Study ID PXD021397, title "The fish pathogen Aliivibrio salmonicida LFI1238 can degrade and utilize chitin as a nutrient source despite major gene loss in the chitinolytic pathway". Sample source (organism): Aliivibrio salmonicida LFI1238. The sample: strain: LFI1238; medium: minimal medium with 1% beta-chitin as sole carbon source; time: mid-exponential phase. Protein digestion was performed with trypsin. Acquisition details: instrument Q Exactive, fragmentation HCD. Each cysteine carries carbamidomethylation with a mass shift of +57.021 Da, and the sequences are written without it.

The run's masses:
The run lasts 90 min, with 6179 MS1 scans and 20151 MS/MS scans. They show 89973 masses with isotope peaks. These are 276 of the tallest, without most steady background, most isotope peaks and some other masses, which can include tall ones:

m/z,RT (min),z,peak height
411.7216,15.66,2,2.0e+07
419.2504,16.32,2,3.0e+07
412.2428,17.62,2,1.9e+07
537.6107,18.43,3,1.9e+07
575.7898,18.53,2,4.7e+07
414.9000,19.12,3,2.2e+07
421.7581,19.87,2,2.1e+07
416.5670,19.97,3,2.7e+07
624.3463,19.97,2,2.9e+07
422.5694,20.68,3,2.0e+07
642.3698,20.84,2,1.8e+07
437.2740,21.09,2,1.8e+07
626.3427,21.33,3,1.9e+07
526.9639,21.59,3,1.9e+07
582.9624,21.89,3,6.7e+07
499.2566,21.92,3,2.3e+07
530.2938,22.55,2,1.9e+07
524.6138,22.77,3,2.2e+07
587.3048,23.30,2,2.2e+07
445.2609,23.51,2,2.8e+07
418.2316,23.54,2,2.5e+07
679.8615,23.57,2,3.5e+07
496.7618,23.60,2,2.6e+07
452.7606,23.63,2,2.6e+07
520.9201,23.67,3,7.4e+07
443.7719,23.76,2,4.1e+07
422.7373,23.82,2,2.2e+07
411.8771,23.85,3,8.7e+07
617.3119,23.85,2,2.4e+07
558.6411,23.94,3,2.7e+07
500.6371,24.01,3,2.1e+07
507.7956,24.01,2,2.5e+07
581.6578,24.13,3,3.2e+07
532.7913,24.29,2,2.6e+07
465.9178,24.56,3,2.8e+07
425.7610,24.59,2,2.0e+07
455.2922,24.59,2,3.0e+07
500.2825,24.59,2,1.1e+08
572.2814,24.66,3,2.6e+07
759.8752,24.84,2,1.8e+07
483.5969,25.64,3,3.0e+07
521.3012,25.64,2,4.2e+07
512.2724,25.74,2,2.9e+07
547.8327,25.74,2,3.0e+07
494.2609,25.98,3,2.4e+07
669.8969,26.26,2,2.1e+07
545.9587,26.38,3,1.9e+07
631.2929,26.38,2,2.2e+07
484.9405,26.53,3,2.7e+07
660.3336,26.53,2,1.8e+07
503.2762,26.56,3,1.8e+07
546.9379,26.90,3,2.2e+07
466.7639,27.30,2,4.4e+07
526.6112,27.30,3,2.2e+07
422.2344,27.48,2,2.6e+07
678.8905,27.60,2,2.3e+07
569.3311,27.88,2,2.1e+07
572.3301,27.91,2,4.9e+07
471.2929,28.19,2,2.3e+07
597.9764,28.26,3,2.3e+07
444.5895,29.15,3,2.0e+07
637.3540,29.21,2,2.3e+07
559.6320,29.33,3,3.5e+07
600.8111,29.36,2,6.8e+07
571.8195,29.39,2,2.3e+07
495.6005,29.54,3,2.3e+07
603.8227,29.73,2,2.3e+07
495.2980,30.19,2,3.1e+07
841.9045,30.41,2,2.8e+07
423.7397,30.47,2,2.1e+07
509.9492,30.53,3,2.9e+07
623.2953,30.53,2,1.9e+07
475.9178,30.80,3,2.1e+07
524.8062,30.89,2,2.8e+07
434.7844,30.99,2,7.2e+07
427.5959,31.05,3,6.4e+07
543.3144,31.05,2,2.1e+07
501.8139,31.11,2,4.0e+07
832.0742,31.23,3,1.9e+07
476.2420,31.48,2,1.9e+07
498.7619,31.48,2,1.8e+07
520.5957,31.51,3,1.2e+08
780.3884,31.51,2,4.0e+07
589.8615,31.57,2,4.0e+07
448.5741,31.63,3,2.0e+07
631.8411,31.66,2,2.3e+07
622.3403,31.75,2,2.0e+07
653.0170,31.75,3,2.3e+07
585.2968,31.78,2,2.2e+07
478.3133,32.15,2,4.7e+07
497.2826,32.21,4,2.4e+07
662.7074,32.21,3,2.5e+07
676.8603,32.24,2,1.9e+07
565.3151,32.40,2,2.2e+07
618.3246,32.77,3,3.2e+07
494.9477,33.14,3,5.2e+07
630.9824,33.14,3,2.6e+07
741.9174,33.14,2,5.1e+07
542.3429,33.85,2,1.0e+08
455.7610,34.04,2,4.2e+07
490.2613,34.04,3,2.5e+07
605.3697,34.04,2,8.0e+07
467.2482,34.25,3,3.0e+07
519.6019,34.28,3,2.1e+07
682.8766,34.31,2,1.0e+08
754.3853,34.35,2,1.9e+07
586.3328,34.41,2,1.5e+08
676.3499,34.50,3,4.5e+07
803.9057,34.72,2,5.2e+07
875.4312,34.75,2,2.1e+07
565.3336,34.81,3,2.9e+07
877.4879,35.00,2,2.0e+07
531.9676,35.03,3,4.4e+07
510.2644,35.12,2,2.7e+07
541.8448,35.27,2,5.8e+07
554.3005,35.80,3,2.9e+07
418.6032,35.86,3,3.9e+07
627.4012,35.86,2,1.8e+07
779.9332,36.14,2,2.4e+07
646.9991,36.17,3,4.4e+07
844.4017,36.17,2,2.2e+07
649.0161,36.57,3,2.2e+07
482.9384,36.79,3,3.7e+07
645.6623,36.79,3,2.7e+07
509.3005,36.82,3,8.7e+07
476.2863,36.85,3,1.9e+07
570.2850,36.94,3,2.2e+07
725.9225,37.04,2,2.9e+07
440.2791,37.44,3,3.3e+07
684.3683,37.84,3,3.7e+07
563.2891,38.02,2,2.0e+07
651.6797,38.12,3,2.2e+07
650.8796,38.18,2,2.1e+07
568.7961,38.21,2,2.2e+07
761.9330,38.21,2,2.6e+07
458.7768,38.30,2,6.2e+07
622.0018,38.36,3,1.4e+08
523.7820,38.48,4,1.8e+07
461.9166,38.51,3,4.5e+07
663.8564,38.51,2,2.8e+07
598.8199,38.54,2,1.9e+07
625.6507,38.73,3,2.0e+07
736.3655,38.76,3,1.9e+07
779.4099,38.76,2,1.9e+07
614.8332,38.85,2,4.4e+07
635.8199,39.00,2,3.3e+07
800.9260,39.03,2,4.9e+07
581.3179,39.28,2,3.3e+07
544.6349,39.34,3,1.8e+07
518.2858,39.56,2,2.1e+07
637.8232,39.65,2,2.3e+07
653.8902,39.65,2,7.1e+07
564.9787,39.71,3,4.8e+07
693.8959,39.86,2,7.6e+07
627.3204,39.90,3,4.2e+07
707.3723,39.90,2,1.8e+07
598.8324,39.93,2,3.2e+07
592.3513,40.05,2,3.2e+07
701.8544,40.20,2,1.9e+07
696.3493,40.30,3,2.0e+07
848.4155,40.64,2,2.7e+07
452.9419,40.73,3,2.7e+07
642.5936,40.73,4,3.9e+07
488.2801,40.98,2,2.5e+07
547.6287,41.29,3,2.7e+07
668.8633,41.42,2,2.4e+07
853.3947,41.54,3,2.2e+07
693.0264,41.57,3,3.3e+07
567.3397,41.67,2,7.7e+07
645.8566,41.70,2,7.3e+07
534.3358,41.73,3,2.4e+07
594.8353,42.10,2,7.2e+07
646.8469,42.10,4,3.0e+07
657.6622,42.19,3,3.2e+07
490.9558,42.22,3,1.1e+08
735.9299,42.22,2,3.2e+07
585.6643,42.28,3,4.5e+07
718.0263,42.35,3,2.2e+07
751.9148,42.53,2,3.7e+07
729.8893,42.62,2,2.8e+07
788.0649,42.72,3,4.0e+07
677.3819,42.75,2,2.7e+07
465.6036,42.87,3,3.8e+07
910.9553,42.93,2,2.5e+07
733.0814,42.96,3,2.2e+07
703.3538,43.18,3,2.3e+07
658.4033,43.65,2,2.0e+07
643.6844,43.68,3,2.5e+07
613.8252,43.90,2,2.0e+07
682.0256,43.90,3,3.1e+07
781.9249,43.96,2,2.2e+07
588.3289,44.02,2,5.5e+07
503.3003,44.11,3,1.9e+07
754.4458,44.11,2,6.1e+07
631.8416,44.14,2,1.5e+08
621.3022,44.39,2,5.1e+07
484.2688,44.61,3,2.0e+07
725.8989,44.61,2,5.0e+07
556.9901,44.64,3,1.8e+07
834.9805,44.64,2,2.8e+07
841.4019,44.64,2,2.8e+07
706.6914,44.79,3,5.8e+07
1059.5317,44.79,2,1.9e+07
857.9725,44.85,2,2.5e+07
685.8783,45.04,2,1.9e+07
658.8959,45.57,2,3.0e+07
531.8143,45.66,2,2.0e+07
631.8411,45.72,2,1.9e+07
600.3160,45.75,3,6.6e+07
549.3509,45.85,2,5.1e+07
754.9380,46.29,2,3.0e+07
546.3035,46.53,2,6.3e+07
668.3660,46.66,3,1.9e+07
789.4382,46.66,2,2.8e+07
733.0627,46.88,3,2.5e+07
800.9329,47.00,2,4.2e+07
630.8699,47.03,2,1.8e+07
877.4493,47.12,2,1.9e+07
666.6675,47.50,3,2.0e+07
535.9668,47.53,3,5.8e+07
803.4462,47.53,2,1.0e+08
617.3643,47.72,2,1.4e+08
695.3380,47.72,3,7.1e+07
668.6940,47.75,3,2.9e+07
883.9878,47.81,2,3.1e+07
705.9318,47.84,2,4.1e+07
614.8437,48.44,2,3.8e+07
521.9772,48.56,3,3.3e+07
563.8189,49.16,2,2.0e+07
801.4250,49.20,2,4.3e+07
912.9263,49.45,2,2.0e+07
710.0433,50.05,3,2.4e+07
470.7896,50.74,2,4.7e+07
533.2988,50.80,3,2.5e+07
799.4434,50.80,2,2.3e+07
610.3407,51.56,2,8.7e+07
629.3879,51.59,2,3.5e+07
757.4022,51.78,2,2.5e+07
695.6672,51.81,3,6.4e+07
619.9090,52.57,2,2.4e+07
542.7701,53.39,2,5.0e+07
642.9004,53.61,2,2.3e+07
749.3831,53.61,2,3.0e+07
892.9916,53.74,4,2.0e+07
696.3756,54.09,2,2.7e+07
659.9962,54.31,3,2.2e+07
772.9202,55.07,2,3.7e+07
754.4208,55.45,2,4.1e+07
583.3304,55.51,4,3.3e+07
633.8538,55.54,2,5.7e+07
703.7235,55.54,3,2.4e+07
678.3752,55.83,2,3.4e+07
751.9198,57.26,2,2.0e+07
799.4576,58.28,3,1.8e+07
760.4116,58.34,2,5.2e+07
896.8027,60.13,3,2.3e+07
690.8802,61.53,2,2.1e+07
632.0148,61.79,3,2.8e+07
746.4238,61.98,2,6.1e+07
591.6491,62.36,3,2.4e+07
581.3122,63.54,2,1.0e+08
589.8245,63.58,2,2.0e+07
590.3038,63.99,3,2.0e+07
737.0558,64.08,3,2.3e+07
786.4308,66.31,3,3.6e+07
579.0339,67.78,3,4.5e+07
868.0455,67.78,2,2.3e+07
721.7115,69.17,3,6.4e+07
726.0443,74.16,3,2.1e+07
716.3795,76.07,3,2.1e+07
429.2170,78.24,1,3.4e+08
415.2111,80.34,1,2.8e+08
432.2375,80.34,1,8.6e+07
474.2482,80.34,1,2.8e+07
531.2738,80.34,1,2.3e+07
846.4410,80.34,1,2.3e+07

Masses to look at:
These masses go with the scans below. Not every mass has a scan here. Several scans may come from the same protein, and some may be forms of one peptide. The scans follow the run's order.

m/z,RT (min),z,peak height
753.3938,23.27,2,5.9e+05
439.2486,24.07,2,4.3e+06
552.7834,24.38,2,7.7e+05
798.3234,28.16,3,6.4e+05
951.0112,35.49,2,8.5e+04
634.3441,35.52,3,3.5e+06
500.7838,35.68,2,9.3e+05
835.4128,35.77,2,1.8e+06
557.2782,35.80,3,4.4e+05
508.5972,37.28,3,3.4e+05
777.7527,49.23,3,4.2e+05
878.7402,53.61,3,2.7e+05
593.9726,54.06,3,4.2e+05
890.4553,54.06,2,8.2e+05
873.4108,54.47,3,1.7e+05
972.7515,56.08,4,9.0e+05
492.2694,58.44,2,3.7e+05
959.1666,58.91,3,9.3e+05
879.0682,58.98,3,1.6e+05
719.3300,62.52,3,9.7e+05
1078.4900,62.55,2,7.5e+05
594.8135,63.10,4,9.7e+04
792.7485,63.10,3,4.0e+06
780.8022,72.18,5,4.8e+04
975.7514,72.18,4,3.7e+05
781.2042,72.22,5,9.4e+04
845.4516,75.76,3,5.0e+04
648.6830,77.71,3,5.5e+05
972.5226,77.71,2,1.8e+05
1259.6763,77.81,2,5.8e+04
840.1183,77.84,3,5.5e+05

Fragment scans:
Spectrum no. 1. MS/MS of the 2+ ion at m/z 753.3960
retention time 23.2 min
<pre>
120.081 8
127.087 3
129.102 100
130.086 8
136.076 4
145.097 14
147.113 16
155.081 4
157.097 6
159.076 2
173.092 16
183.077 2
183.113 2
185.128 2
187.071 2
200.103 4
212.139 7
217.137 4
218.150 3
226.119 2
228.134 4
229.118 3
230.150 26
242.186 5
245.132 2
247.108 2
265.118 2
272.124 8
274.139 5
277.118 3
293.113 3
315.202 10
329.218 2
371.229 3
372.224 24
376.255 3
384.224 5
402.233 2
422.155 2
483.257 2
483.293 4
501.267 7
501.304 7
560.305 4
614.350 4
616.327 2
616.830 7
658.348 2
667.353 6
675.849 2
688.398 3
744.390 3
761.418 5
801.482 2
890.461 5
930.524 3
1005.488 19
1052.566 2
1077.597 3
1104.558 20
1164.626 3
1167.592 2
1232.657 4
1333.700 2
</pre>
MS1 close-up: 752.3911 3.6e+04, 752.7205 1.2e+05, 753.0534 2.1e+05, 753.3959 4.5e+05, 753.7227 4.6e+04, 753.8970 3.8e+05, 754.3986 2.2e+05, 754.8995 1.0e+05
Top hit: TATKVDEFLEGPAK (0.99)
Ions assigned: imm F (120.081), y1-H2O (129.102), y1-NH3 (130.086), a2 (145.097), y1 (147.113), b2-H2O (155.081), internal EG-CO (159.076), b2 (173.092), internal EG (187.071), internal TK-H2O (212.139), y2 (218.150), internal GPA (226.119), internal TK (230.150), b3 (274.139), internal EF (277.118), y3 (315.202), internal TKV (329.218), y4 (372.224), b4-H2O (384.224), b4 (402.233), y5-H2O (483.257), b5-H2O (483.293), y5 (501.267), b5 (501.304), y6 (614.350), b6 (616.327), y11^2 (616.830), y12-H2O^2 (658.348), y12^2 (667.353), p-H2O^2 (744.390), y7 (761.418), y8 (890.461), y9 (1005.488), y10 (1104.558), y11 (1232.657), y12 (1333.700)

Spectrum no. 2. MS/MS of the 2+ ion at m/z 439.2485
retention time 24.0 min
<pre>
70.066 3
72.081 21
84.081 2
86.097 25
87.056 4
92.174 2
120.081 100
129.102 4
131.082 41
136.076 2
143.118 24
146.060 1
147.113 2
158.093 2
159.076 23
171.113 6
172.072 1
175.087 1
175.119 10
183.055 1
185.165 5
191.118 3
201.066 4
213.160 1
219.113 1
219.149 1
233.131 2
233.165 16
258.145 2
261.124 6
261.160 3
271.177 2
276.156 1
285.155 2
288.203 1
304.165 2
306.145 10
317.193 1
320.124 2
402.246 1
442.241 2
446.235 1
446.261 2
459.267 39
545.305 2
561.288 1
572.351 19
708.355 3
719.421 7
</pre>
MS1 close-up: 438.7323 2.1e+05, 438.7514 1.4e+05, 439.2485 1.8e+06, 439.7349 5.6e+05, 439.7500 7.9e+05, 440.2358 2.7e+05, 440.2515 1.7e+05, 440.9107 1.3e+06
Top hit: SAFLGNIR (0.99)
Ions assigned: imm L/I (86.097), imm N (87.056), imm F (120.081), a2 (131.082), internal LG-CO (143.118), y1-NH3 (158.093), b2 (159.076), internal LG (171.113), internal GN (172.072), y1 (175.119), internal AF-CO (191.118), internal AF (219.113), internal FL-CO (233.165), internal FL (261.160), y2-NH3 (271.177), internal LGN (285.155), y2 (288.203), b3 (306.145), y3 (402.246), y4-NH3 (442.241), y4 (459.267), y5 (572.351), y6 (719.421)

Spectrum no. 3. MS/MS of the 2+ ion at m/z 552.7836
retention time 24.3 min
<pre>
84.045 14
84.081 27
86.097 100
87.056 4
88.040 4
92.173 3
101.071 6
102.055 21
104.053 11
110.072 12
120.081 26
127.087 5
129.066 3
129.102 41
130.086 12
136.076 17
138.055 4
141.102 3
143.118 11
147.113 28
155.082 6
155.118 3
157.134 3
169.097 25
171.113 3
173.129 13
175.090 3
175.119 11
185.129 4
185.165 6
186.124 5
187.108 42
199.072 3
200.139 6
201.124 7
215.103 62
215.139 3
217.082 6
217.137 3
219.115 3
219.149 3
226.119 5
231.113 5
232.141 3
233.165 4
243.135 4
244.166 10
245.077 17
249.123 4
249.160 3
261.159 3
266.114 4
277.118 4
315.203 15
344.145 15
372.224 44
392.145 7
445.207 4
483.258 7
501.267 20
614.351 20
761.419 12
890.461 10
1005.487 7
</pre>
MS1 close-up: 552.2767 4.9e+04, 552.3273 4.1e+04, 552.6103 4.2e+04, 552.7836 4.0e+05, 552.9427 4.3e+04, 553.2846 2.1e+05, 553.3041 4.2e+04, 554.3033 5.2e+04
Against scan 1, this peptide measures about 401.22 Da lighter. Recurring here: that scan's y1, y3, y4, y5, y6, y7, y8 and y9. Moved by the same mass: scan 1's b6 to 215.103 (b2 here).
Top hit: VDEFLEGPAK (0.99)
Ions assigned: imm E-H2O (84.045), imm K-NH3 (84.081), imm L/I (86.097), imm D (88.040), imm E (102.055), imm F (120.081), internal GP-CO (127.087), y1-H2O (129.102), y1-NH3 (130.086), internal PA-CO (141.102), y1 (147.113), internal GP (155.082), internal PA (169.097), a2 (187.108), y2-H2O (200.139), y2-NH3 (201.124), b2 (215.103), internal LE-CO (215.139), internal DE-CO (217.082), internal GPA (226.119), internal FL-CO (233.165), internal LE (243.135), internal DE (245.077), internal EF-CO (249.123), internal FL (261.159), internal EF (277.118), y3 (315.203), b3 (344.145), y4 (372.224), internal DEF (392.145), y5-H2O (483.258), y5 (501.267), y6 (614.351), y7 (761.419), y8 (890.461), y9 (1005.487)

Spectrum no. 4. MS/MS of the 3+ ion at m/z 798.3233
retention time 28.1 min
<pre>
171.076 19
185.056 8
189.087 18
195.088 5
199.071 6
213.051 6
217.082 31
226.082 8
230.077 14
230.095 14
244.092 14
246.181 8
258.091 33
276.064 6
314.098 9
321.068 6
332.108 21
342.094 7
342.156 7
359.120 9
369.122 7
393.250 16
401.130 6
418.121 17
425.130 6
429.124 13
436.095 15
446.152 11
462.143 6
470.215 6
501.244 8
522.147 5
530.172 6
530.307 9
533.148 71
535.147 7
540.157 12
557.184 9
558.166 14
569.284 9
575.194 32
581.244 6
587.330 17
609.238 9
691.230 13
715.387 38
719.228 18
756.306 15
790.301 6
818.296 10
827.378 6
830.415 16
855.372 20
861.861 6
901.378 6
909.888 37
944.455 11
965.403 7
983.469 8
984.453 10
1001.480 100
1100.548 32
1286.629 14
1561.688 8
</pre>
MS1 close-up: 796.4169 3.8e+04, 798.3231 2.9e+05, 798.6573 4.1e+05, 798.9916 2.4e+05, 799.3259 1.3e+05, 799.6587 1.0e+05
Top hit: TDDNEPCCDWVGNDGAGHFVK (0.99)
Ions assigned: a2 (189.087), internal GH (195.088), b2-H2O (199.071), b2 (217.082), internal NE-H2O (226.082), internal DN (230.077), internal PC-CO (230.095), internal NE (244.092), y2 (246.181), internal PC (258.091), internal CD (276.064), b3-H2O (314.098), internal CC (321.068), b3 (332.108), internal GHF (342.156), internal DNE (359.120), y3 (393.250), internal PCC (418.121), b4-NH3 (429.124), internal CCD (436.095), b4 (446.152), internal CDW (462.143), y10^2 (501.244), y4 (530.307), internal PCCD (533.148), b5-H2O (557.184), b5-NH3 (558.166), b5 (575.194), y5 (587.330), y7 (715.387), internal PCCDW (719.228), internal PCCDWV (818.296), y8 (830.415), y16-NH3^2 (901.378), y16^2 (909.888), y9 (944.455), y17-H2O^2 (965.403), y10-H2O (983.469), y10-NH3 (984.453), y10 (1001.480), y11 (1100.548), y12 (1286.629), y14 (1561.688)

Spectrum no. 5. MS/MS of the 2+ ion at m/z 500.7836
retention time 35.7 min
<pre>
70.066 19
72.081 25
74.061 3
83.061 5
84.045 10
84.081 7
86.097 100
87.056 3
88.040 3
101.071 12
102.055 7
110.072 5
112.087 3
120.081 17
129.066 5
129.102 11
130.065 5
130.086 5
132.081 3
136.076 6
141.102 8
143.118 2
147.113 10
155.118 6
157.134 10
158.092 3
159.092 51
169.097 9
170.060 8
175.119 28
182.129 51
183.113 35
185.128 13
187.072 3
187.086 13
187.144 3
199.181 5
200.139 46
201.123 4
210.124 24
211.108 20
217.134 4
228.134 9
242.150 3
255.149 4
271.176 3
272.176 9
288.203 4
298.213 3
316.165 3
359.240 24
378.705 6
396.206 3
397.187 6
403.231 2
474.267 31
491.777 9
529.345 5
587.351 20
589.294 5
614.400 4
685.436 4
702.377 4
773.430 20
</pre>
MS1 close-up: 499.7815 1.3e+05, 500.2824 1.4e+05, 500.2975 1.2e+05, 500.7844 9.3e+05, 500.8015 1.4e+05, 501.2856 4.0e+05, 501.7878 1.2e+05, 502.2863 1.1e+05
Top hit: QVWIDALR (0.99)
Ions assigned: imm V (72.081), imm Q-NH3 (84.045), imm L/I (86.097), imm D (88.040), a1 (101.071), imm R-NH3 (112.087), internal AL-CO (157.134), y1-NH3 (158.092), imm W (159.092), y1 (175.119), internal AL (185.128), internal DA (187.072), a2 (200.139), b2-H2O (210.124), b2-NH3 (211.108), b2 (228.134), y2-NH3 (271.176), y2 (288.203), y3 (359.240), y6-NH3^2 (378.705), b3-H2O (396.206), b3-NH3 (397.187), y4 (474.267), p-H2O^2 (491.777), y5 (587.351), y6 (773.430)

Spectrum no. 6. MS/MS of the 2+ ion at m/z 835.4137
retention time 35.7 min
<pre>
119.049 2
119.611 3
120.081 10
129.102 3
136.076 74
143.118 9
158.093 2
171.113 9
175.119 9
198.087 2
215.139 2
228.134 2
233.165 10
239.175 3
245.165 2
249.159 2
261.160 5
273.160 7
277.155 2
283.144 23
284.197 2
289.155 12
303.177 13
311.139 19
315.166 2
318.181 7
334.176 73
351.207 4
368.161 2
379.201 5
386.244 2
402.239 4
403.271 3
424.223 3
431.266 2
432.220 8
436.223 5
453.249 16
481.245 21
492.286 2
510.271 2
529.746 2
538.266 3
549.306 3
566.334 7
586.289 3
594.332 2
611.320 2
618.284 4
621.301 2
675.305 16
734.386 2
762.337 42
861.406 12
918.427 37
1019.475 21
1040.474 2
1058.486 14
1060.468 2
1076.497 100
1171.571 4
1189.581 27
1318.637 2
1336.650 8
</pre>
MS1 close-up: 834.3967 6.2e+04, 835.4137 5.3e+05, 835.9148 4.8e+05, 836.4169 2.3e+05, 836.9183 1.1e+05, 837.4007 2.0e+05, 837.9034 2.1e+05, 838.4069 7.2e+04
Top hit: GIYFIGTGVSGGEEGAR (0.99)
Ions assigned: imm F (120.081), imm Y (136.076), a2 (143.118), y1-NH3 (158.093), b2 (171.113), y1 (175.119), internal FI-CO (233.165), internal IY-CO (249.159), internal FI (261.160), internal IY (277.155), internal YF-CO (283.144), y3 (303.177), internal YF (311.139), internal GTGV (315.166), internal FIG (318.181), b3 (334.176), internal IYF (424.223), y4 (432.220), a4 (453.249), b4 (481.245), y12-H2O^2 (529.746), a5 (566.334), y13-H2O^2 (586.289), b5 (594.332), y6 (618.284), y7 (675.305), b7-H2O (734.386), y8 (762.337), y9 (861.406), y10 (918.427), y11 (1019.475), y12-H2O (1058.486), y12 (1076.497), y13-H2O (1171.571), y13 (1189.581), y14-H2O (1318.637), y14 (1336.650)

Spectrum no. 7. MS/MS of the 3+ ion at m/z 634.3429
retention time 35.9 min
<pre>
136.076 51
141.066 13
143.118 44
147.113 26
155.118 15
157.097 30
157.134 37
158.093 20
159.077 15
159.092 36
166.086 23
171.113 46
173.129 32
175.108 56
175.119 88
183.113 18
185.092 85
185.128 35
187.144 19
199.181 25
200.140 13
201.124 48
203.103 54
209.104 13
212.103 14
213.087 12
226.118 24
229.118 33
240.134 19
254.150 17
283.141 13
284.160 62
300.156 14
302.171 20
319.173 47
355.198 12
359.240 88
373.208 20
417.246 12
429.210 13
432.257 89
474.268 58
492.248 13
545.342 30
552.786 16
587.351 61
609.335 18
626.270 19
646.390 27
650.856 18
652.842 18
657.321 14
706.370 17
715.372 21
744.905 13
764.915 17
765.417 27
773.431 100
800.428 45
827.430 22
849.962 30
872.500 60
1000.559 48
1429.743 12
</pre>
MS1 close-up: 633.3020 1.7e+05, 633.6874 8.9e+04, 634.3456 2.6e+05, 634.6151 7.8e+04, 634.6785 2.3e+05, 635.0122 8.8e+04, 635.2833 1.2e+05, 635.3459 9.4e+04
Relative to scan 5, this peptide measures about 900.45 Da heavier. Shared peaks include scan 5's y1, y3, y4, y5 and y6.
Top hit: TTVAVEGDKQVWIDALR (0.99)
Ions assigned: internal VA-CO (143.118), internal AL-CO (157.134), y1-NH3 (158.093), imm W (159.092), internal VA (171.113), internal TV-CO (173.129), a2 (175.108), y1 (175.119), internal TV-H2O (183.113), b2-H2O (185.092), internal AL (185.128), internal TV (201.124), b2 (203.103), internal VE (229.118), b3-H2O (284.160), internal AVE (300.156), b3 (302.171), b4-H2O (355.198), y3 (359.240), b4 (373.208), internal GDKQ (429.210), y4 (474.268), y5 (587.351), y11^2 (650.856), y12-H2O^2 (706.370), y12^2 (715.372), y13^2 (764.915), y13^2 iso1 (765.417), y6 (773.431), y14^2 (800.428), y15^2 (849.962), y7 (872.500), y8 (1000.559), y12 (1429.743)

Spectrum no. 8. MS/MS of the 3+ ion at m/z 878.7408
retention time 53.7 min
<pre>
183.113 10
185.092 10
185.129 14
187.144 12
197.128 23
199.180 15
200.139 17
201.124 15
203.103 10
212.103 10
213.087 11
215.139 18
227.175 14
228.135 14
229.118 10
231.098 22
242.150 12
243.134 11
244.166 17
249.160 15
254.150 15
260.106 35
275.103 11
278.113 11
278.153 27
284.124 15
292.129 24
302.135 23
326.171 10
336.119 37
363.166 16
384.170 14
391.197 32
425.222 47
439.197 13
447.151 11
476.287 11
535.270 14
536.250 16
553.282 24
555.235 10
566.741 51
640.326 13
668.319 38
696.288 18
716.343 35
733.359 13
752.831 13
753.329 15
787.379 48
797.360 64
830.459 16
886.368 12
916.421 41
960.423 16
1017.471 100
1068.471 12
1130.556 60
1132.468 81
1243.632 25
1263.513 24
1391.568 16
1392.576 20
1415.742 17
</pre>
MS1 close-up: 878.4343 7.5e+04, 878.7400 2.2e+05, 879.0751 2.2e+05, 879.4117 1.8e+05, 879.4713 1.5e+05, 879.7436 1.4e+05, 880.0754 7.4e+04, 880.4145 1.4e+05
Top hit: M(ox)VHNGIEYGDMQLITEAYQFMK (0.99)
Ions assigned: b2-CH4SO (183.113), internal IT-CO (187.144), internal IT-H2O (197.128), internal LI-CO (199.180), internal TE-CO (203.103), internal TE-H2O (213.087), internal IT (215.139), internal LI (227.175), internal TE (231.098), internal QL (242.150), internal IE (243.134), internal MQ (260.106), y2 (278.153), internal TEA-H2O (284.124), internal YQ (292.129), internal TEA (302.135), internal YGD (336.119), internal AYQ (363.166), b3 (384.170), y3 (425.222), internal YQF (439.197), y4-H2O (535.270), y4-NH3 (536.250), y4 (553.282), b5 (555.235), b10^2 (566.741), a6 (640.326), b6 (668.319), b12^2 (696.288), y5 (716.343), b7-CH4SO (733.359), b13^2 (752.831), b13^2 iso1 (753.329), y6 (787.379), b7 (797.360), y7 (916.421), b8 (960.423), y8 (1017.471), b10-CH4SO (1068.471), y9 (1130.556), b10 (1132.468), y10 (1243.632), b11 (1263.513), b12 (1391.568), b12 iso1 (1392.576)

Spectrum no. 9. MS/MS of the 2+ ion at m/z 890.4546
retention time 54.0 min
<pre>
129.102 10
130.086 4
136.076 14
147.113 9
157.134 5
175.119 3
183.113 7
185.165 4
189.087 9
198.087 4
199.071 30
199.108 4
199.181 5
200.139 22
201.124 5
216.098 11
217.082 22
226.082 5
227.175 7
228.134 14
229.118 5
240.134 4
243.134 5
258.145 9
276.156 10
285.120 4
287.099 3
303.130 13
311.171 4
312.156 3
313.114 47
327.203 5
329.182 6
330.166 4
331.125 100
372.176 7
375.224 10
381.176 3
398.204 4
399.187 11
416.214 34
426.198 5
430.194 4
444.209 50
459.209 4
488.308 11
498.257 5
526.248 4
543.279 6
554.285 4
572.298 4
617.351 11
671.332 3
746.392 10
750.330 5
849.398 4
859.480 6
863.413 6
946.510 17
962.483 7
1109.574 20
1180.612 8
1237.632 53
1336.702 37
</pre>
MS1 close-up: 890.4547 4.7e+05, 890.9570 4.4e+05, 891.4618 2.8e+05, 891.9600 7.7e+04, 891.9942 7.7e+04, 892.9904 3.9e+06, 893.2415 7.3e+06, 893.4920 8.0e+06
Top hit: DTNIVGAYSLEELVEK (0.99)
Ions assigned: y1-H2O (129.102), y1-NH3 (130.086), imm Y (136.076), y1 (147.113), internal SL-H2O (183.113), a2 (189.087), internal TN-H2O (198.087), b2-H2O (199.071), internal NI-CO (200.139), internal SL (201.124), internal TN (216.098), b2 (217.082), internal NI (228.134), internal VE (229.118), internal LE (243.134), y2-H2O (258.145), y2 (276.156), a3 (303.130), internal TNI-H2O (311.171), internal SLE-H2O (312.156), b3-H2O (313.114), internal NIV (327.203), internal TNI (329.182), internal SLE (330.166), b3 (331.125), internal LEE (372.176), y3 (375.224), a4 (416.214), b4-H2O (426.198), b4 (444.209), internal SLEE (459.209), y4 (488.308), b5-NH3 (526.248), b5 (543.279), y5 (617.351), b7 (671.332), y6 (746.392), y7 (859.480), y8 (946.510), y9 (1109.574), y10 (1180.612), y11 (1237.632), y12 (1336.702)

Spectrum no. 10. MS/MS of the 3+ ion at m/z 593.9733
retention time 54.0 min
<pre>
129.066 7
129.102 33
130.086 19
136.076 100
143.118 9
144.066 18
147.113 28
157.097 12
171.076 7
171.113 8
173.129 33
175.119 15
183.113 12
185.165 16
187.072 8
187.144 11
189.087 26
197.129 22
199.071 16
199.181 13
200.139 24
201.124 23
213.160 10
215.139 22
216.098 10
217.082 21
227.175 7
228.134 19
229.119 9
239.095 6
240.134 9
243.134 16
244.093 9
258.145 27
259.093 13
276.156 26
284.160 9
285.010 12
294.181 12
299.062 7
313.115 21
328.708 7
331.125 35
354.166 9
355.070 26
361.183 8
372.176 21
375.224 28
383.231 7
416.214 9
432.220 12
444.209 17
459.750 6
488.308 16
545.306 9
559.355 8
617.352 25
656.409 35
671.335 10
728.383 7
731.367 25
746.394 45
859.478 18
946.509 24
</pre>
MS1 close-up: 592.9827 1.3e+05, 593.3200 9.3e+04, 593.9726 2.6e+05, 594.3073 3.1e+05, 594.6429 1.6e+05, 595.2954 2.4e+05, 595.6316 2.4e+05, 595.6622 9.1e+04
Same neutral mass as scan 9, in a different charge state and at about the same time. Recurring here: scan 9's y1, y2, y3, y4, y5, y6, y7 and y8.
Top hit: DTNIVGAYSLEELVEK (0.99)
Ions assigned: internal GA (129.066), y1-H2O (129.102), y1-NH3 (130.086), imm Y (136.076), y1 (147.113), internal VG (157.097), internal SL-CO (173.129), internal SL-H2O (183.113), internal IV-CO (185.165), a2 (189.087), b2-H2O (199.071), internal NI-CO (200.139), internal SL (201.124), internal IV (213.160), internal LE-CO (215.139), internal TN (216.098), b2 (217.082), internal NI (228.134), internal VE (229.119), internal LE (243.134), y2-H2O (258.145), internal EE (259.093), y2 (276.156), b3-H2O (313.115), b3 (331.125), internal LEE-H2O (354.166), internal LEE (372.176), y3 (375.224), a4 (416.214), b4 (444.209), y4 (488.308), y5 (617.352), b7 (671.335), y6-H2O (728.383), y6 (746.394), y7 (859.478), y8 (946.509)

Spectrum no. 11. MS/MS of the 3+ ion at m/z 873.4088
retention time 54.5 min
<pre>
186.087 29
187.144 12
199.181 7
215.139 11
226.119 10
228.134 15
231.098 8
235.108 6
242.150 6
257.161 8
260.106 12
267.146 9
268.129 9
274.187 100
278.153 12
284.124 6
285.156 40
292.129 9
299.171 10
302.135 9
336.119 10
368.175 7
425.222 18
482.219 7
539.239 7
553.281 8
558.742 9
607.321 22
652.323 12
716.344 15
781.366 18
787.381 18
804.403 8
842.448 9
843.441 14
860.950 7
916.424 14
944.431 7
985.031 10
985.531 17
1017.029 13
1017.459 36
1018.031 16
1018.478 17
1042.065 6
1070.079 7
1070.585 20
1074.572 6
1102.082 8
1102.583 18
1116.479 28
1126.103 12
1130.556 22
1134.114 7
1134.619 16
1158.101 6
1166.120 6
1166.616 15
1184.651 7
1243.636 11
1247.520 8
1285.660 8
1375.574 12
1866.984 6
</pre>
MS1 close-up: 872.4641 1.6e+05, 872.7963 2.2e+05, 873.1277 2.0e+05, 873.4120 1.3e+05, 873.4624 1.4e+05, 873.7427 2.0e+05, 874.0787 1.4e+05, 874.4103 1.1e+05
Compared with scan 8, this peptide measures about 16.00 Da lighter. The peaks in common include that scan's y2, y3, y4, y5, y6, y7, y9 and y10. Shifted by that mass: scan 8's b3 to 368.175, b5 to 539.239, b6 to 652.323, b7 to 781.366, b8 to 944.431.
Top hit: MVHNGIEYGDMQLITEAYQFMK (0.99)
Ions assigned: y2 (278.153), internal TEA-H2O (284.124), internal NGI (285.156), internal TEA (302.135), internal YGD (336.119), b3 (368.175), y3 (425.222), b4 (482.219), b5 (539.239), y4 (553.281), b10^2 (558.742), b6 (652.323), y5 (716.344), b7 (781.366), y6 (787.381), y7 (916.424), b8 (944.431), b10 (1116.479), y9 (1130.556), y10 (1243.636), b11 (1247.520), b12 (1375.574)

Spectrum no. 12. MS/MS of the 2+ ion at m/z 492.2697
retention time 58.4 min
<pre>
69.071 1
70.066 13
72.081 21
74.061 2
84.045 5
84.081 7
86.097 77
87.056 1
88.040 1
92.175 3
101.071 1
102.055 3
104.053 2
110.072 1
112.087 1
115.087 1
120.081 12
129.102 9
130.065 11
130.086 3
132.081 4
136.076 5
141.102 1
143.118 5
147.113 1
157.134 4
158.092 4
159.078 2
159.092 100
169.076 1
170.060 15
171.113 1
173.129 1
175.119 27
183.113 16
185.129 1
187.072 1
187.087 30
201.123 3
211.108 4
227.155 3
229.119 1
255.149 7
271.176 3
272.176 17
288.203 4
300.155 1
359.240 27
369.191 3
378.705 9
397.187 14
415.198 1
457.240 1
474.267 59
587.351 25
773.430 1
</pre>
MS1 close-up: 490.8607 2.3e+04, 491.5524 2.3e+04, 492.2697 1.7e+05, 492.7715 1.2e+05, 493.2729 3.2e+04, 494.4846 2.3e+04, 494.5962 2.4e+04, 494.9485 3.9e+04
Against scan 5, the neutral mass is about 17.03 Da lighter. Shared peaks include scan 5's y1, y2, y3, y4, y5 and y6. Shifted by that mass: scan 5's b2 to 211.108.
Top hit: (pyro)-QVWIDALR (0.99)
Ions assigned: imm V (72.081), a1 (84.045), imm L/I (86.097), imm D (88.040), imm Q (101.071), imm R-NH3 (112.087), internal AL-CO (157.134), y1-NH3 (158.092), internal DA-CO (159.078), imm W (159.092), y1 (175.119), a2 (183.113), internal AL (185.129), internal DA (187.072), internal ID-CO (201.123), b2 (211.108), internal ID (229.119), y2-NH3 (271.176), y2 (288.203), internal IDA (300.155), y3 (359.240), a3 (369.191), y6-NH3^2 (378.705), b3 (397.187), internal WID (415.198), y4-NH3 (457.240), y4 (474.267), y5 (587.351), y6 (773.430)

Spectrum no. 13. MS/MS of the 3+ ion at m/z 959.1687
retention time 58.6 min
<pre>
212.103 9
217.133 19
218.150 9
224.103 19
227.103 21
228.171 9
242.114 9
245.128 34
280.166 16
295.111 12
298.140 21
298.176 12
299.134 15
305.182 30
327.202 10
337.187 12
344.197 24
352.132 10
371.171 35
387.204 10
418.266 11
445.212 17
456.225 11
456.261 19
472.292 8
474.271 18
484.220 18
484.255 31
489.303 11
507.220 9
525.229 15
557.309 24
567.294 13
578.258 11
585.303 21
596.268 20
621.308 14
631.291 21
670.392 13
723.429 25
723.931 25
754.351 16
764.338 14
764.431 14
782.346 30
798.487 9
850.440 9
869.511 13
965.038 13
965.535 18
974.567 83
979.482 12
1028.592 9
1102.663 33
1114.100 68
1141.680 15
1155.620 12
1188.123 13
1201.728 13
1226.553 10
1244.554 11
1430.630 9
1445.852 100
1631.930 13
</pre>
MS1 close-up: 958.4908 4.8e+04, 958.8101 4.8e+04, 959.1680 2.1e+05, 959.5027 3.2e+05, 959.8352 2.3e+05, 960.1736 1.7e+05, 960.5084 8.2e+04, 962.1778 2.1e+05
Top hit: FGPSIM(ox)PGGSPEAWPFVKPIFQAISAK (0.90)
Ions assigned: internal PGG (212.103), internal PF-CO (217.133), y2 (218.150), internal GPS-H2O (224.103), internal PE (227.103), internal VK (228.171), internal GPS (242.114), internal PF (245.128), internal PSI-H2O (280.166), internal PEA (298.140), internal PSI (298.176), internal PGGS (299.134), y3 (305.182), internal PFV (344.197), b4-H2O (371.171), y4 (418.266), internal PSIM(ox) (445.212), internal PFVK (472.292), internal PEAW (484.220), b5-H2O (484.255), y5 (489.303), internal PGGSPE (525.229), internal PIFQA (557.309), b6-CH4SO (585.303), b6-H2O (631.291), internal PIFQAI (670.392), y13^2 (723.429), y13^2 iso1 (723.931), y7 (764.431), y17^2 (965.038), y17^2 iso1 (965.535), y9 (974.567), y10 (1102.663), y21^2 (1114.100), y11 (1201.728), b13-H2O (1226.553), b13 (1244.554), b14 (1430.630), y13 (1445.852), y14 (1631.930)

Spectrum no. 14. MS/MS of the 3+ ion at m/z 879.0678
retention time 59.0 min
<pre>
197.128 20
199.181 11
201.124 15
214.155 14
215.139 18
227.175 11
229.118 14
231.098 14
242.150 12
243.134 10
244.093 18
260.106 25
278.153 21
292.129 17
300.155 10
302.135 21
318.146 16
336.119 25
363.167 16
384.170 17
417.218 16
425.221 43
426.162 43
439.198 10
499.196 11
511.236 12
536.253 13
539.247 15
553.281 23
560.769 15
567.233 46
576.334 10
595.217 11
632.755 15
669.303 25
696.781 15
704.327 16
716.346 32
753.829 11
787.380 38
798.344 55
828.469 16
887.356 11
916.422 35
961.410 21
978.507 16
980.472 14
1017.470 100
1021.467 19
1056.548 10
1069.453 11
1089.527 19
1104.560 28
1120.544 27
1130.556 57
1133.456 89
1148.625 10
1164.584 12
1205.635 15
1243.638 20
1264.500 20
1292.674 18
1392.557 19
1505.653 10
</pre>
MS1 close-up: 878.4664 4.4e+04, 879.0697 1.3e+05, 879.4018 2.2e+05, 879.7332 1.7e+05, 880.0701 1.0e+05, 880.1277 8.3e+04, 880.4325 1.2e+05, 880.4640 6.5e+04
Compared with scan 8, this peptide measures about 0.98 Da heavier. Recurring here: scan 8's y3, y4, y5, y6, y7, y8, y9 and y10. Shifted by that mass, divided by the ion's charge: scan 8's b6 to 669.303, b7 to 798.344, b8 to 961.410, b10 to 1133.456, b10^2 to 567.233.
Top hit: M(ox)VHN(deam)GIEYGDMQLITEAYQFMK (0.98)
Ions assigned: internal IT-H2O (197.128), internal LI-CO (199.181), internal QL-CO (214.155), internal IT (215.139), internal LI (227.175), internal TE (231.098), internal QL (242.150), internal IE (243.134), internal MQ (260.106), y2 (278.153), internal YQ (292.129), internal GIE (300.155), internal TEA (302.135), internal YGD (336.119), internal AYQ (363.167), b3 (384.170), y3 (425.221), internal YQF (439.198), b4 (499.196), y4-NH3 (536.253), y4 (553.281), b10^2 (567.233), b11^2 (632.755), b6 (669.303), b12^2 (696.781), y5 (716.346), y6 (787.380), b7 (798.344), y7 (916.422), b8 (961.410), y8 (1017.470), b10-CH4SO (1069.453), y9 (1130.556), b10 (1133.456), y10 (1243.638), b11 (1264.500), b12 (1392.557), b13 (1505.653)

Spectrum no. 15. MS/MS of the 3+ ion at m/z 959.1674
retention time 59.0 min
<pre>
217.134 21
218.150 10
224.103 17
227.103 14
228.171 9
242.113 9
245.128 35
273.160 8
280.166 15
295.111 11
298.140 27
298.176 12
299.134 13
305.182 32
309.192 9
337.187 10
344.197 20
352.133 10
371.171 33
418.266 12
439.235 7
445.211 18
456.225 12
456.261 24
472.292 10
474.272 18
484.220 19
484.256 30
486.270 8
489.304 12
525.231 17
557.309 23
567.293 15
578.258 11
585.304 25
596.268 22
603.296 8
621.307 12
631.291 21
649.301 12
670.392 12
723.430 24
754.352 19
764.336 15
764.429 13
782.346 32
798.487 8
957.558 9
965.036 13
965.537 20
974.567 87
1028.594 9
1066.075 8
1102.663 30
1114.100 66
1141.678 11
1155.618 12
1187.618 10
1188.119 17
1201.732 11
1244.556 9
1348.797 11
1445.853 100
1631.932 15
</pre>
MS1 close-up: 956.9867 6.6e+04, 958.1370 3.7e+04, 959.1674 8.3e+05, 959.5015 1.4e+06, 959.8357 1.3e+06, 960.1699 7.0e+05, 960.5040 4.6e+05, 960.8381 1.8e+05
The same precursor as scan 13 and at about the same time. Recurring here: that scan's y9, y10, y11, y13, y13^2, y14, y17^2 and y21^2.
Top hit: FGPSIM(ox)PGGSPEAWPFVKPIFQAISAK (0.99)
Ions assigned: internal PF-CO (217.134), y2 (218.150), internal GPS-H2O (224.103), internal PE (227.103), internal VK (228.171), internal GPS (242.113), internal PF (245.128), internal PSI-H2O (280.166), internal PEA (298.140), internal PSI (298.176), internal PGGS (299.134), y3 (305.182), internal PFV (344.197), b4-H2O (371.171), y4 (418.266), internal PSIM(ox) (445.211), internal PFVK (472.292), internal PEAW (484.220), b5-H2O (484.256), internal PIFQ (486.270), y5 (489.304), internal PGGSPE (525.231), internal PIFQA (557.309), b6-CH4SO (585.304), a6 (621.307), b6-H2O (631.291), b6 (649.301), internal PIFQAI (670.392), y13^2 (723.430), y7 (764.429), y17^2 (965.036), y17^2 iso1 (965.537), y9 (974.567), y10 (1102.663), y21^2 (1114.100), y22-CH4SO^2 (1155.618), y22^2 (1187.618), y22^2 iso1 (1188.119), y11 (1201.732), b13 (1244.556), y12 (1348.797), y13 (1445.853), y14 (1631.932)

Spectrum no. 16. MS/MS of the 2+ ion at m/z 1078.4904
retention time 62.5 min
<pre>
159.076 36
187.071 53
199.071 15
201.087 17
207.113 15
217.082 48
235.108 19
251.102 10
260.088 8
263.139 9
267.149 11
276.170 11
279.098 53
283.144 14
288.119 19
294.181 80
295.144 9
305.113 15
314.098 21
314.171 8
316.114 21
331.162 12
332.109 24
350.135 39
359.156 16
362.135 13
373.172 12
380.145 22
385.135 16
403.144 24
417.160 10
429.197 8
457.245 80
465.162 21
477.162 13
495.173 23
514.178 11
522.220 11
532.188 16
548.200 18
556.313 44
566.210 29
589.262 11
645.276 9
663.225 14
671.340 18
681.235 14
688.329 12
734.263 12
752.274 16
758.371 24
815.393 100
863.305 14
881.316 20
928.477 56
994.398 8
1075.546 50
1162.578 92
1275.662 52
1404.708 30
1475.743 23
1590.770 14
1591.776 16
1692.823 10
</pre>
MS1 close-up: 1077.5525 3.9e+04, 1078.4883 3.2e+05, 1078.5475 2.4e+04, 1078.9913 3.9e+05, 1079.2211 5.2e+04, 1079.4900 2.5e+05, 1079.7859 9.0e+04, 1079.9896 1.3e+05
Top hit: DAYDTDAELSFLGSDVYFK (0.99)
Ions assigned: a2 (159.076), b2 (187.071), internal DT-H2O (199.071), internal AE (201.087), internal AY-CO (207.113), internal DT (217.082), internal AY (235.108), internal YD-CO (251.102), internal GSD (260.088), internal VY (263.139), y2-H2O (276.170), internal YD (279.098), internal TDA (288.119), y2 (294.181), internal DTD-H2O (314.098), internal AEL (314.171), internal DAE (316.114), internal DTD (332.109), b3 (350.135), internal GSDV (359.156), internal YDT-H2O (362.135), internal LGSD (373.172), internal YDT (380.145), internal DTDA (403.144), internal TDAE (417.160), internal DAEL (429.197), y3 (457.245), b4 (465.162), internal YDTD (495.173), b5-H2O (548.200), y4 (556.313), b5 (566.210), b6-H2O (663.225), y5 (671.340), b6 (681.235), b7-H2O (734.263), b7 (752.274), y6 (758.371), y7 (815.393), b8-H2O (863.305), b8 (881.316), y8 (928.477), b9 (994.398), y9 (1075.546), y10 (1162.578), y11 (1275.662), y12 (1404.708), y13 (1475.743), y14 (1590.770), y14 iso1 (1591.776)

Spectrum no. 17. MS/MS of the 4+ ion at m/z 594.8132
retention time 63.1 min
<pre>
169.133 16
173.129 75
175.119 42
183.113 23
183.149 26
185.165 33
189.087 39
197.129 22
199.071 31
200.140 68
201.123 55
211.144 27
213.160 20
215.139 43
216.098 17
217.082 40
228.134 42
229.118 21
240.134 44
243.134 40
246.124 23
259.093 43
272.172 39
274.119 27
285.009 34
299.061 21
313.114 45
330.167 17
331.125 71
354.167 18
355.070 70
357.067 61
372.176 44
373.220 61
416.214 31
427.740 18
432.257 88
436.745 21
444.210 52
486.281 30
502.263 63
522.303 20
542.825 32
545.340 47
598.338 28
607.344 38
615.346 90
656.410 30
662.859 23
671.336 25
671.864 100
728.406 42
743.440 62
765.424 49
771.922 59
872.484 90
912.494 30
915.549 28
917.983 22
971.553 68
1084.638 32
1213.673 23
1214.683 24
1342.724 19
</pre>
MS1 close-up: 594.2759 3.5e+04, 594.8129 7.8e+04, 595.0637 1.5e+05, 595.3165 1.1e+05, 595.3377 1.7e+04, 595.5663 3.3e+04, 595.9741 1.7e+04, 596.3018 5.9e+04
Relative to scan 10, the neutral mass is about 596.33 Da heavier. Recurring here: scan 10's b2, b3, b4 and b7. Shifted by that mass: scan 10's y1 to 743.440 (y6 here), y2 to 872.484 (y7 here), y3 to 971.553 (y8 here), y4 to 1084.638 (y9 here), y5 to 1213.673 (y10 here).
Top hit: DTNIVGAYSLEELVEKLETPR (0.99)
Ions assigned: internal SL-CO (173.129), y1 (175.119), internal SL-H2O (183.113), internal IV-CO (185.165), a2 (189.087), b2-H2O (199.071), internal NI-CO (200.140), internal SL (201.123), internal IV (213.160), internal LE-CO (215.139), internal TN (216.098), b2 (217.082), internal NI (228.134), internal VE (229.118), internal LE (243.134), internal EE (259.093), y2 (272.172), b3-H2O (313.114), internal SLE (330.167), b3 (331.125), internal LEE-H2O (354.167), internal LEE (372.176), y3 (373.220), a4 (416.214), y7-H2O^2 (427.740), y7^2 (436.745), b4 (444.210), y8^2 (486.281), y4 (502.263), y9^2 (542.825), y10-H2O^2 (598.338), y10^2 (607.344), y5 (615.346), y11-H2O^2 (662.859), b7 (671.336), y11^2 (671.864), y12^2 (728.406), y6 (743.440), y13^2 (771.922), y7 (872.484), y8 (971.553), y9 (1084.638), y10 (1213.673), y10 iso1 (1214.683), y11 (1342.724)

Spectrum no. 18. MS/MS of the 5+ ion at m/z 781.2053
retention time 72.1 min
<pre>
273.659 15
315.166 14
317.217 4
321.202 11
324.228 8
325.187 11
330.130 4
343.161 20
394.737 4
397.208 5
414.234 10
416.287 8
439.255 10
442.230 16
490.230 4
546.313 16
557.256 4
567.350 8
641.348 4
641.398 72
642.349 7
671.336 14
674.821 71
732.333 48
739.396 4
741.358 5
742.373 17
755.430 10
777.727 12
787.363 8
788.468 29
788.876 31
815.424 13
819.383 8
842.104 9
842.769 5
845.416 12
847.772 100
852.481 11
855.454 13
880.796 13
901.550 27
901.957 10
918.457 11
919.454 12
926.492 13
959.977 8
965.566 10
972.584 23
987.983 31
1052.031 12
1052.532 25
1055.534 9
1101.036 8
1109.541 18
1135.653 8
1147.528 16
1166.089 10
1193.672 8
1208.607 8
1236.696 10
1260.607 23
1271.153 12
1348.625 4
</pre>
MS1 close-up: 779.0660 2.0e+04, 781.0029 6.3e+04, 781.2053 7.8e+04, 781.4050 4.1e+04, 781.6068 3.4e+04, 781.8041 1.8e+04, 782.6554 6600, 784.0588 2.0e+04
Top hit: AGDVVDTFIDNLVPLLDKGDIIIDGGNTNFPDTNRR isolated at M+2 (0.99)
Ions assigned: y4^2 (273.659), a4 (315.166), internal PLL (324.228), b4 (343.161), a5 (414.234), internal PLLD (439.255), b5 (442.230), internal FIDN (490.230), y4 (546.313), b6 (557.256), internal PLLDK (567.350), y12^2 (674.821), y13^2 (732.333), y6-NH3 (741.358), y21^3 (777.727), b8-H2O (787.363), y14^2 (788.876), y22^3 (815.424), y15^2 (845.416), y23^3 (847.772), y24^3 (880.796), y16^2 (901.957), b9 (918.457), b9 iso1 (919.454), y18^2 (987.983), y19^2 (1052.031), y19^2 iso1 (1052.532), y20-NH3^2 (1101.036), y20^2 (1109.541), b11 (1147.528), y21^2 (1166.089), b12 (1260.607), y23^2 (1271.153), y12 (1348.625)

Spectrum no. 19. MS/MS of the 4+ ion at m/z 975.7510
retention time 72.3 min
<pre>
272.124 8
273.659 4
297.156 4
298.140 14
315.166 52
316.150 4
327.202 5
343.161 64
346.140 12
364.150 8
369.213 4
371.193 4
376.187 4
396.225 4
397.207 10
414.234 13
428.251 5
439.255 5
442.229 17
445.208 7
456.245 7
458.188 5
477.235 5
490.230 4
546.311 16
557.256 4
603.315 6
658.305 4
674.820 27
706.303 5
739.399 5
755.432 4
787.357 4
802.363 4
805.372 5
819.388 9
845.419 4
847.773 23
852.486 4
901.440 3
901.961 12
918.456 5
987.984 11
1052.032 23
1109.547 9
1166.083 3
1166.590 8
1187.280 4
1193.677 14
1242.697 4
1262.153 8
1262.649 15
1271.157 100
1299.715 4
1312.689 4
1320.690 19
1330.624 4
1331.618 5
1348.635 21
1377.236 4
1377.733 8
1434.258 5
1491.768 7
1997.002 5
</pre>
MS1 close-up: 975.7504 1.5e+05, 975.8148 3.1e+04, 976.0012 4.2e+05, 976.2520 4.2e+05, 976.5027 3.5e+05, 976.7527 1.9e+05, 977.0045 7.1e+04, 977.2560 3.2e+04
Top hit: AGDVVDTFIDNLVPLLDKGDIIIDGGNTNFPDTNRR (0.99)
Ions assigned: internal GDV (272.124), y4^2 (273.659), internal VDT-H2O (298.140), a4 (315.166), internal VDT (316.150), internal NLV (327.202), b4 (343.161), internal DTF-H2O (346.140), internal DTF (364.150), internal GDVV (371.193), internal FID (376.187), a5 (414.234), internal PLLD (439.255), b5 (442.229), internal IDNL (456.245), internal DTFI (477.235), internal FIDN (490.230), y4 (546.311), b6 (557.256), b7 (658.305), y12^2 (674.820), b8-H2O (787.357), b8 (805.372), y15^2 (845.419), y23^3 (847.773), y16^2 (901.961), b9 (918.456), y18^2 (987.984), y19^2 (1052.032), y20^2 (1109.547), y21^2 (1166.083), y21^2 iso1 (1166.590), y23-H2O^2 (1262.153), y23-NH3^2 (1262.649), y23^2 (1271.157), y24^2 (1320.690), y12-H2O (1330.624), y12-NH3 (1331.618), y12 (1348.635), y25^2 (1377.236), y25^2 iso1 (1377.733), y26^2 (1434.258), y27^2 (1491.768)

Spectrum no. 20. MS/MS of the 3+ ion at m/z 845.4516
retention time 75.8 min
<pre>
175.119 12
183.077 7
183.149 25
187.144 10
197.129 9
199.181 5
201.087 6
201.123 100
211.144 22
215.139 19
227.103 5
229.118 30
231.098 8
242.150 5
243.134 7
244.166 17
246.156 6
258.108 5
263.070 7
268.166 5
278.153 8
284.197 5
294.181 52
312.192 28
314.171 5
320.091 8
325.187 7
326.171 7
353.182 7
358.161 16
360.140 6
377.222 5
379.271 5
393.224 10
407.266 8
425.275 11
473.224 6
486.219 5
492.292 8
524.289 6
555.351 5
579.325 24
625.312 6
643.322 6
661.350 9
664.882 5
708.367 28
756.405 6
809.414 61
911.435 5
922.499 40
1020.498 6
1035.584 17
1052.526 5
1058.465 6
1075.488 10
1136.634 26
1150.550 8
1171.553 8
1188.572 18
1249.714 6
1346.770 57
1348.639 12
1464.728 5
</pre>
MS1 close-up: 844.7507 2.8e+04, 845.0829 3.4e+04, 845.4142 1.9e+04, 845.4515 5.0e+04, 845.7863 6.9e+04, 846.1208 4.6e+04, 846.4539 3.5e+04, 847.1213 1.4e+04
Top hit: WTGINALDM(ox)GIPLTLITESVFAR (0.99)
Ions assigned: y1 (175.119), internal IP-CO (183.149), internal LT-CO (187.144), internal LT-H2O (197.129), internal LD-CO (201.123), internal IP (211.144), internal LT (215.139), internal LD (229.118), internal TE (231.098), y2 (246.156), internal DM(ox) (263.070), internal GIP (268.166), internal PLT-H2O (294.181), internal PLT (312.192), internal DM(ox)G (320.091), y3 (393.224), internal IPLT (425.275), y4 (492.292), y5 (579.325), b6-H2O (625.312), b6 (643.322), y12-H2O^2 (664.882), y6 (708.367), b7 (756.405), y7 (809.414), y8 (922.499), y9 (1035.584), b10-NH3 (1058.465), b10 (1075.488), y10 (1136.634), b11-NH3 (1171.553), b11 (1188.572), y11 (1249.714), y12 (1346.770)

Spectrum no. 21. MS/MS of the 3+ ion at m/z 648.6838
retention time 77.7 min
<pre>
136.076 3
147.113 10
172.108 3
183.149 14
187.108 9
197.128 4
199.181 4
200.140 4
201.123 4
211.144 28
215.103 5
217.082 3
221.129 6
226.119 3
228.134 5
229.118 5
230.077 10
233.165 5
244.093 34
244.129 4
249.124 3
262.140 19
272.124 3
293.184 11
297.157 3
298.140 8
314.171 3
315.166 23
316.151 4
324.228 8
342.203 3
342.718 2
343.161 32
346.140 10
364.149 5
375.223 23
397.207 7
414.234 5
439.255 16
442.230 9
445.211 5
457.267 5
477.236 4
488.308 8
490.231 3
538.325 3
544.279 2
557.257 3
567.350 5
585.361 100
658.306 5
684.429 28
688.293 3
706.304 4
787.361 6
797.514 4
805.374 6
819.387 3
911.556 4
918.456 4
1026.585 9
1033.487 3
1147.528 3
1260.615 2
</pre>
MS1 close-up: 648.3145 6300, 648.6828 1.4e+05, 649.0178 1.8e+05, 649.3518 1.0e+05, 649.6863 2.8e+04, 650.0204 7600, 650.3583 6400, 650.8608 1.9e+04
Against scan 19, the neutral mass is about 1955.95 Da lighter. The peaks in common include that scan's b4, b5, b6, b7, b8 and b9. Moved by the same mass, divided by the ion's charge: scan 19's y23^2 to 293.184 (y5^2 here), y24^2 to 342.718 (y6^2 here).
Top hit: AGDVVDTFIDNLVPLLDK (0.99)
Ions assigned: y1 (147.113), internal PL-CO (183.149), internal DV-CO (187.108), internal VP (197.128), internal NL-CO (200.140), internal ID-CO (201.123), internal PL (211.144), internal DV (215.103), internal DT (217.082), internal TF-CO (221.129), internal NL (228.134), internal ID (229.118), internal DN (230.077), b3 (244.093), y2-H2O (244.129), internal TF (249.124), y2 (262.140), internal GDV (272.124), y5^2 (293.184), internal VDT-H2O (298.140), internal DVV (314.171), a4 (315.166), internal VDT (316.151), internal PLL (324.228), internal LLD (342.203), y6^2 (342.718), b4 (343.161), internal DTF-H2O (346.140), internal DTF (364.149), y3 (375.223), a5 (414.234), internal PLLD (439.255), b5 (442.230), internal DTFI (477.236), y4 (488.308), internal FIDN (490.231), b6 (557.257), y5-H2O (567.350), y5 (585.361), b7 (658.306), y6 (684.429), b8-H2O (787.361), y7 (797.514), b8 (805.374), y8 (911.556), b9 (918.456), y9 (1026.585), b10 (1033.487), b11 (1147.528), b12 (1260.615)

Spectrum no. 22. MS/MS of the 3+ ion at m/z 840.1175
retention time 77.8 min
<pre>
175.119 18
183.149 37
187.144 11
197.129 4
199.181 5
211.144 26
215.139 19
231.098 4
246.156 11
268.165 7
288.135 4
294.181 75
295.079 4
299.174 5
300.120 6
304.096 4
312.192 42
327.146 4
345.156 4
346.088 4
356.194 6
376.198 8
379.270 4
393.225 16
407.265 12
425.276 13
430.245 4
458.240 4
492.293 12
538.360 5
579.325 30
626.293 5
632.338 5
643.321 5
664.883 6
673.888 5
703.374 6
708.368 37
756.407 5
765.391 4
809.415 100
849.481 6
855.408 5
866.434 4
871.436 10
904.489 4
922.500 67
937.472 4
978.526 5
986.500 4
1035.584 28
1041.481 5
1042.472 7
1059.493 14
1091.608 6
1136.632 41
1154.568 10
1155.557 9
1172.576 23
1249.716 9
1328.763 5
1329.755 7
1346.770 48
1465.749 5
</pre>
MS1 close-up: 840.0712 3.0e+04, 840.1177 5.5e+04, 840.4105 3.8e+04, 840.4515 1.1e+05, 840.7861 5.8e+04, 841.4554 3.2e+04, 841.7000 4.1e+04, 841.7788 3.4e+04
Relative to scan 20, this peptide measures about 16.00 Da lighter. The peaks in common include scan 20's y5, y6, y7, y8, y9, y10, y11 and y12. Moved by the same mass: that scan's b10 to 1059.493, b11 to 1172.576.
Top hit: WTGINALDMGIPLTLITESVFAR (0.99)
Ions assigned: y1 (175.119), internal IP-CO (183.149), internal LT-CO (187.144), internal LT-H2O (197.129), internal IP (211.144), internal LT (215.139), internal TE (231.098), y2 (246.156), internal GIP (268.165), b2 (288.135), internal PLT-H2O (294.181), internal INA (299.174), internal DMG (304.096), internal PLT (312.192), b3-H2O (327.146), b3 (345.156), internal GINA (356.194), y3-NH3 (376.198), y3 (393.225), internal IPLT (425.276), a4 (430.245), b4 (458.240), y4 (492.293), internal PLTLI (538.360), y5 (579.325), b6-NH3 (626.293), b6 (643.321), y12-H2O^2 (664.883), y12^2 (673.888), y6 (708.368), b7 (756.407), y7 (809.415), b8 (871.436), y8-H2O (904.489), y8 (922.500), y9 (1035.584), b10-H2O (1041.481), b10-NH3 (1042.472), b10 (1059.493), y10 (1136.632), b11-H2O (1154.568), b11-NH3 (1155.557), b11 (1172.576), y11 (1249.716), y12-H2O (1328.763), y12 (1346.770), b14-H2O (1465.749)

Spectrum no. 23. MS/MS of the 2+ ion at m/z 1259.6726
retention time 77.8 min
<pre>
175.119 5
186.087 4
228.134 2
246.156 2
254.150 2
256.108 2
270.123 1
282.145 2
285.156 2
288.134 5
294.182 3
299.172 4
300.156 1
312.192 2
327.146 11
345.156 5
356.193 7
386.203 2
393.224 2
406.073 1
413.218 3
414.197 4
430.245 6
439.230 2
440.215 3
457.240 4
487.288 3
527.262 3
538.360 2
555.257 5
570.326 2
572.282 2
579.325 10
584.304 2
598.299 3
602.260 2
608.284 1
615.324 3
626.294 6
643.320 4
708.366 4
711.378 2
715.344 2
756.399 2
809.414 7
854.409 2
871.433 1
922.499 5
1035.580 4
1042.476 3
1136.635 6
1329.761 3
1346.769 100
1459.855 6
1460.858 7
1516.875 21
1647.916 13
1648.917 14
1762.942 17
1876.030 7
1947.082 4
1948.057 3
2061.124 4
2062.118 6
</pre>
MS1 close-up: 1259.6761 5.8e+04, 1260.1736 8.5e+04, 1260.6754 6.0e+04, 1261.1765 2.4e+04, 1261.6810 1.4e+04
Same neutral mass as scan 22, at another charge and at about the same time. Recurring here: that scan's y3, y5, y6, y7, y8, y9, y10 and y12.
Top hit: WTGINALDMGIPLTLITESVFAR (0.99)
Ions assigned: y1 (175.119), internal NA (186.087), internal IN (228.134), y2 (246.156), b2-H2O (270.123), internal GIN (285.156), b2 (288.134), internal PLT-H2O (294.182), internal INA (299.172), internal ALD (300.156), internal PLT (312.192), b3-H2O (327.146), b3 (345.156), internal GINA (356.193), internal TGIN (386.203), y3 (393.224), internal NALD (414.197), internal PLTLI (538.360), b5-NH3 (555.257), b5 (572.282), y5 (579.325), a6 (615.324), b6-NH3 (626.294), b6 (643.320), y6 (708.366), b7 (756.399), y7 (809.414), b8-NH3 (854.409), b8 (871.433), y8 (922.499), y9 (1035.580), b10-NH3 (1042.476), y10 (1136.635), y12 (1346.769), y13 (1459.855), y13 iso1 (1460.858), y14 (1516.875), y15 (1647.916), y15 iso1 (1648.917), y16 (1762.942), y17 (1876.030), y19 (2061.124), y19 iso1 (2062.118)

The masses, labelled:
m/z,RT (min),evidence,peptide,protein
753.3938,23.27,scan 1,TATKVDEFLEGPAK,gnd
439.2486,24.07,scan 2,SAFLGNIR,gnd
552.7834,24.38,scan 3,VDEFLEGPAK,gnd
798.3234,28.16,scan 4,TDDNEPCCDWVGNDGAGHFVK,gnd
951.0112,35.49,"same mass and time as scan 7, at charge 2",TTVAVEGDKQVWIDALR,gnd
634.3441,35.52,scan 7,TTVAVEGDKQVWIDALR,gnd
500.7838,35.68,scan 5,QVWIDALR,gnd
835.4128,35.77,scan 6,GIYFIGTGVSGGEEGAR,gnd
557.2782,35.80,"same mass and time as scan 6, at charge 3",GIYFIGTGVSGGEEGAR,gnd
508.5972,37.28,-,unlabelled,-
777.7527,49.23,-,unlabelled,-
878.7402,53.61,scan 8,M(ox)VHNGIEYGDMQLITEAYQFMK,gnd
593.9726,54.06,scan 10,DTNIVGAYSLEELVEK,gnd
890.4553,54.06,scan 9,DTNIVGAYSLEELVEK,gnd
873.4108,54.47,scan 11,MVHNGIEYGDMQLITEAYQFMK,gnd
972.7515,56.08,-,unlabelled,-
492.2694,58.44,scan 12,(pyro)-QVWIDALR,gnd
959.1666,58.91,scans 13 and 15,FGPSIM(ox)PGGSPEAWPFVKPIFQAISAK,gnd
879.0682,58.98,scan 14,M(ox)VHN(deam)GIEYGDMQLITEAYQFMK,gnd
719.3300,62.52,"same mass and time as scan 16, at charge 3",DAYDTDAELSFLGSDVYFK,gnd
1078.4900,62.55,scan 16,DAYDTDAELSFLGSDVYFK,gnd
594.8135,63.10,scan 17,DTNIVGAYSLEELVEKLETPR,gnd
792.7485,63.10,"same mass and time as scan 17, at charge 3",DTNIVGAYSLEELVEKLETPR,gnd
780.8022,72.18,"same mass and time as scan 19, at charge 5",AGDVVDTFIDNLVPLLDKGDIIIDGGNTNFPDTNRR,gnd
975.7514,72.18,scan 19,AGDVVDTFIDNLVPLLDKGDIIIDGGNTNFPDTNRR,gnd
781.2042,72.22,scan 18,AGDVVDTFIDNLVPLLDKGDIIIDGGNTNFPDTNRR isolated at M+2,gnd
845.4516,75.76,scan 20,WTGINALDM(ox)GIPLTLITESVFAR,gnd
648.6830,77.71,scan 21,AGDVVDTFIDNLVPLLDK,gnd
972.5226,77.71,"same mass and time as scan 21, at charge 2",AGDVVDTFIDNLVPLLDK,gnd
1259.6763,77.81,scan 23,WTGINALDMGIPLTLITESVFAR,gnd
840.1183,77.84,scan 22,WTGINALDMGIPLTLITESVFAR,gnd

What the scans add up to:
- Scans 1, 2, 3, 4, 5, 6, 7, 8, 9, 10, 11, 12, 13, 14, 15, 16, 17, 18, 19, 20, 21, 22 and 23: 15 peptides of 6-phosphogluconate dehydrogenase, decarboxylating (gnd, B6ERV5). These scans cover residues 34-68, 76-111, 119-205, 265-287, 306-322 and 368-394 of its 482 residues.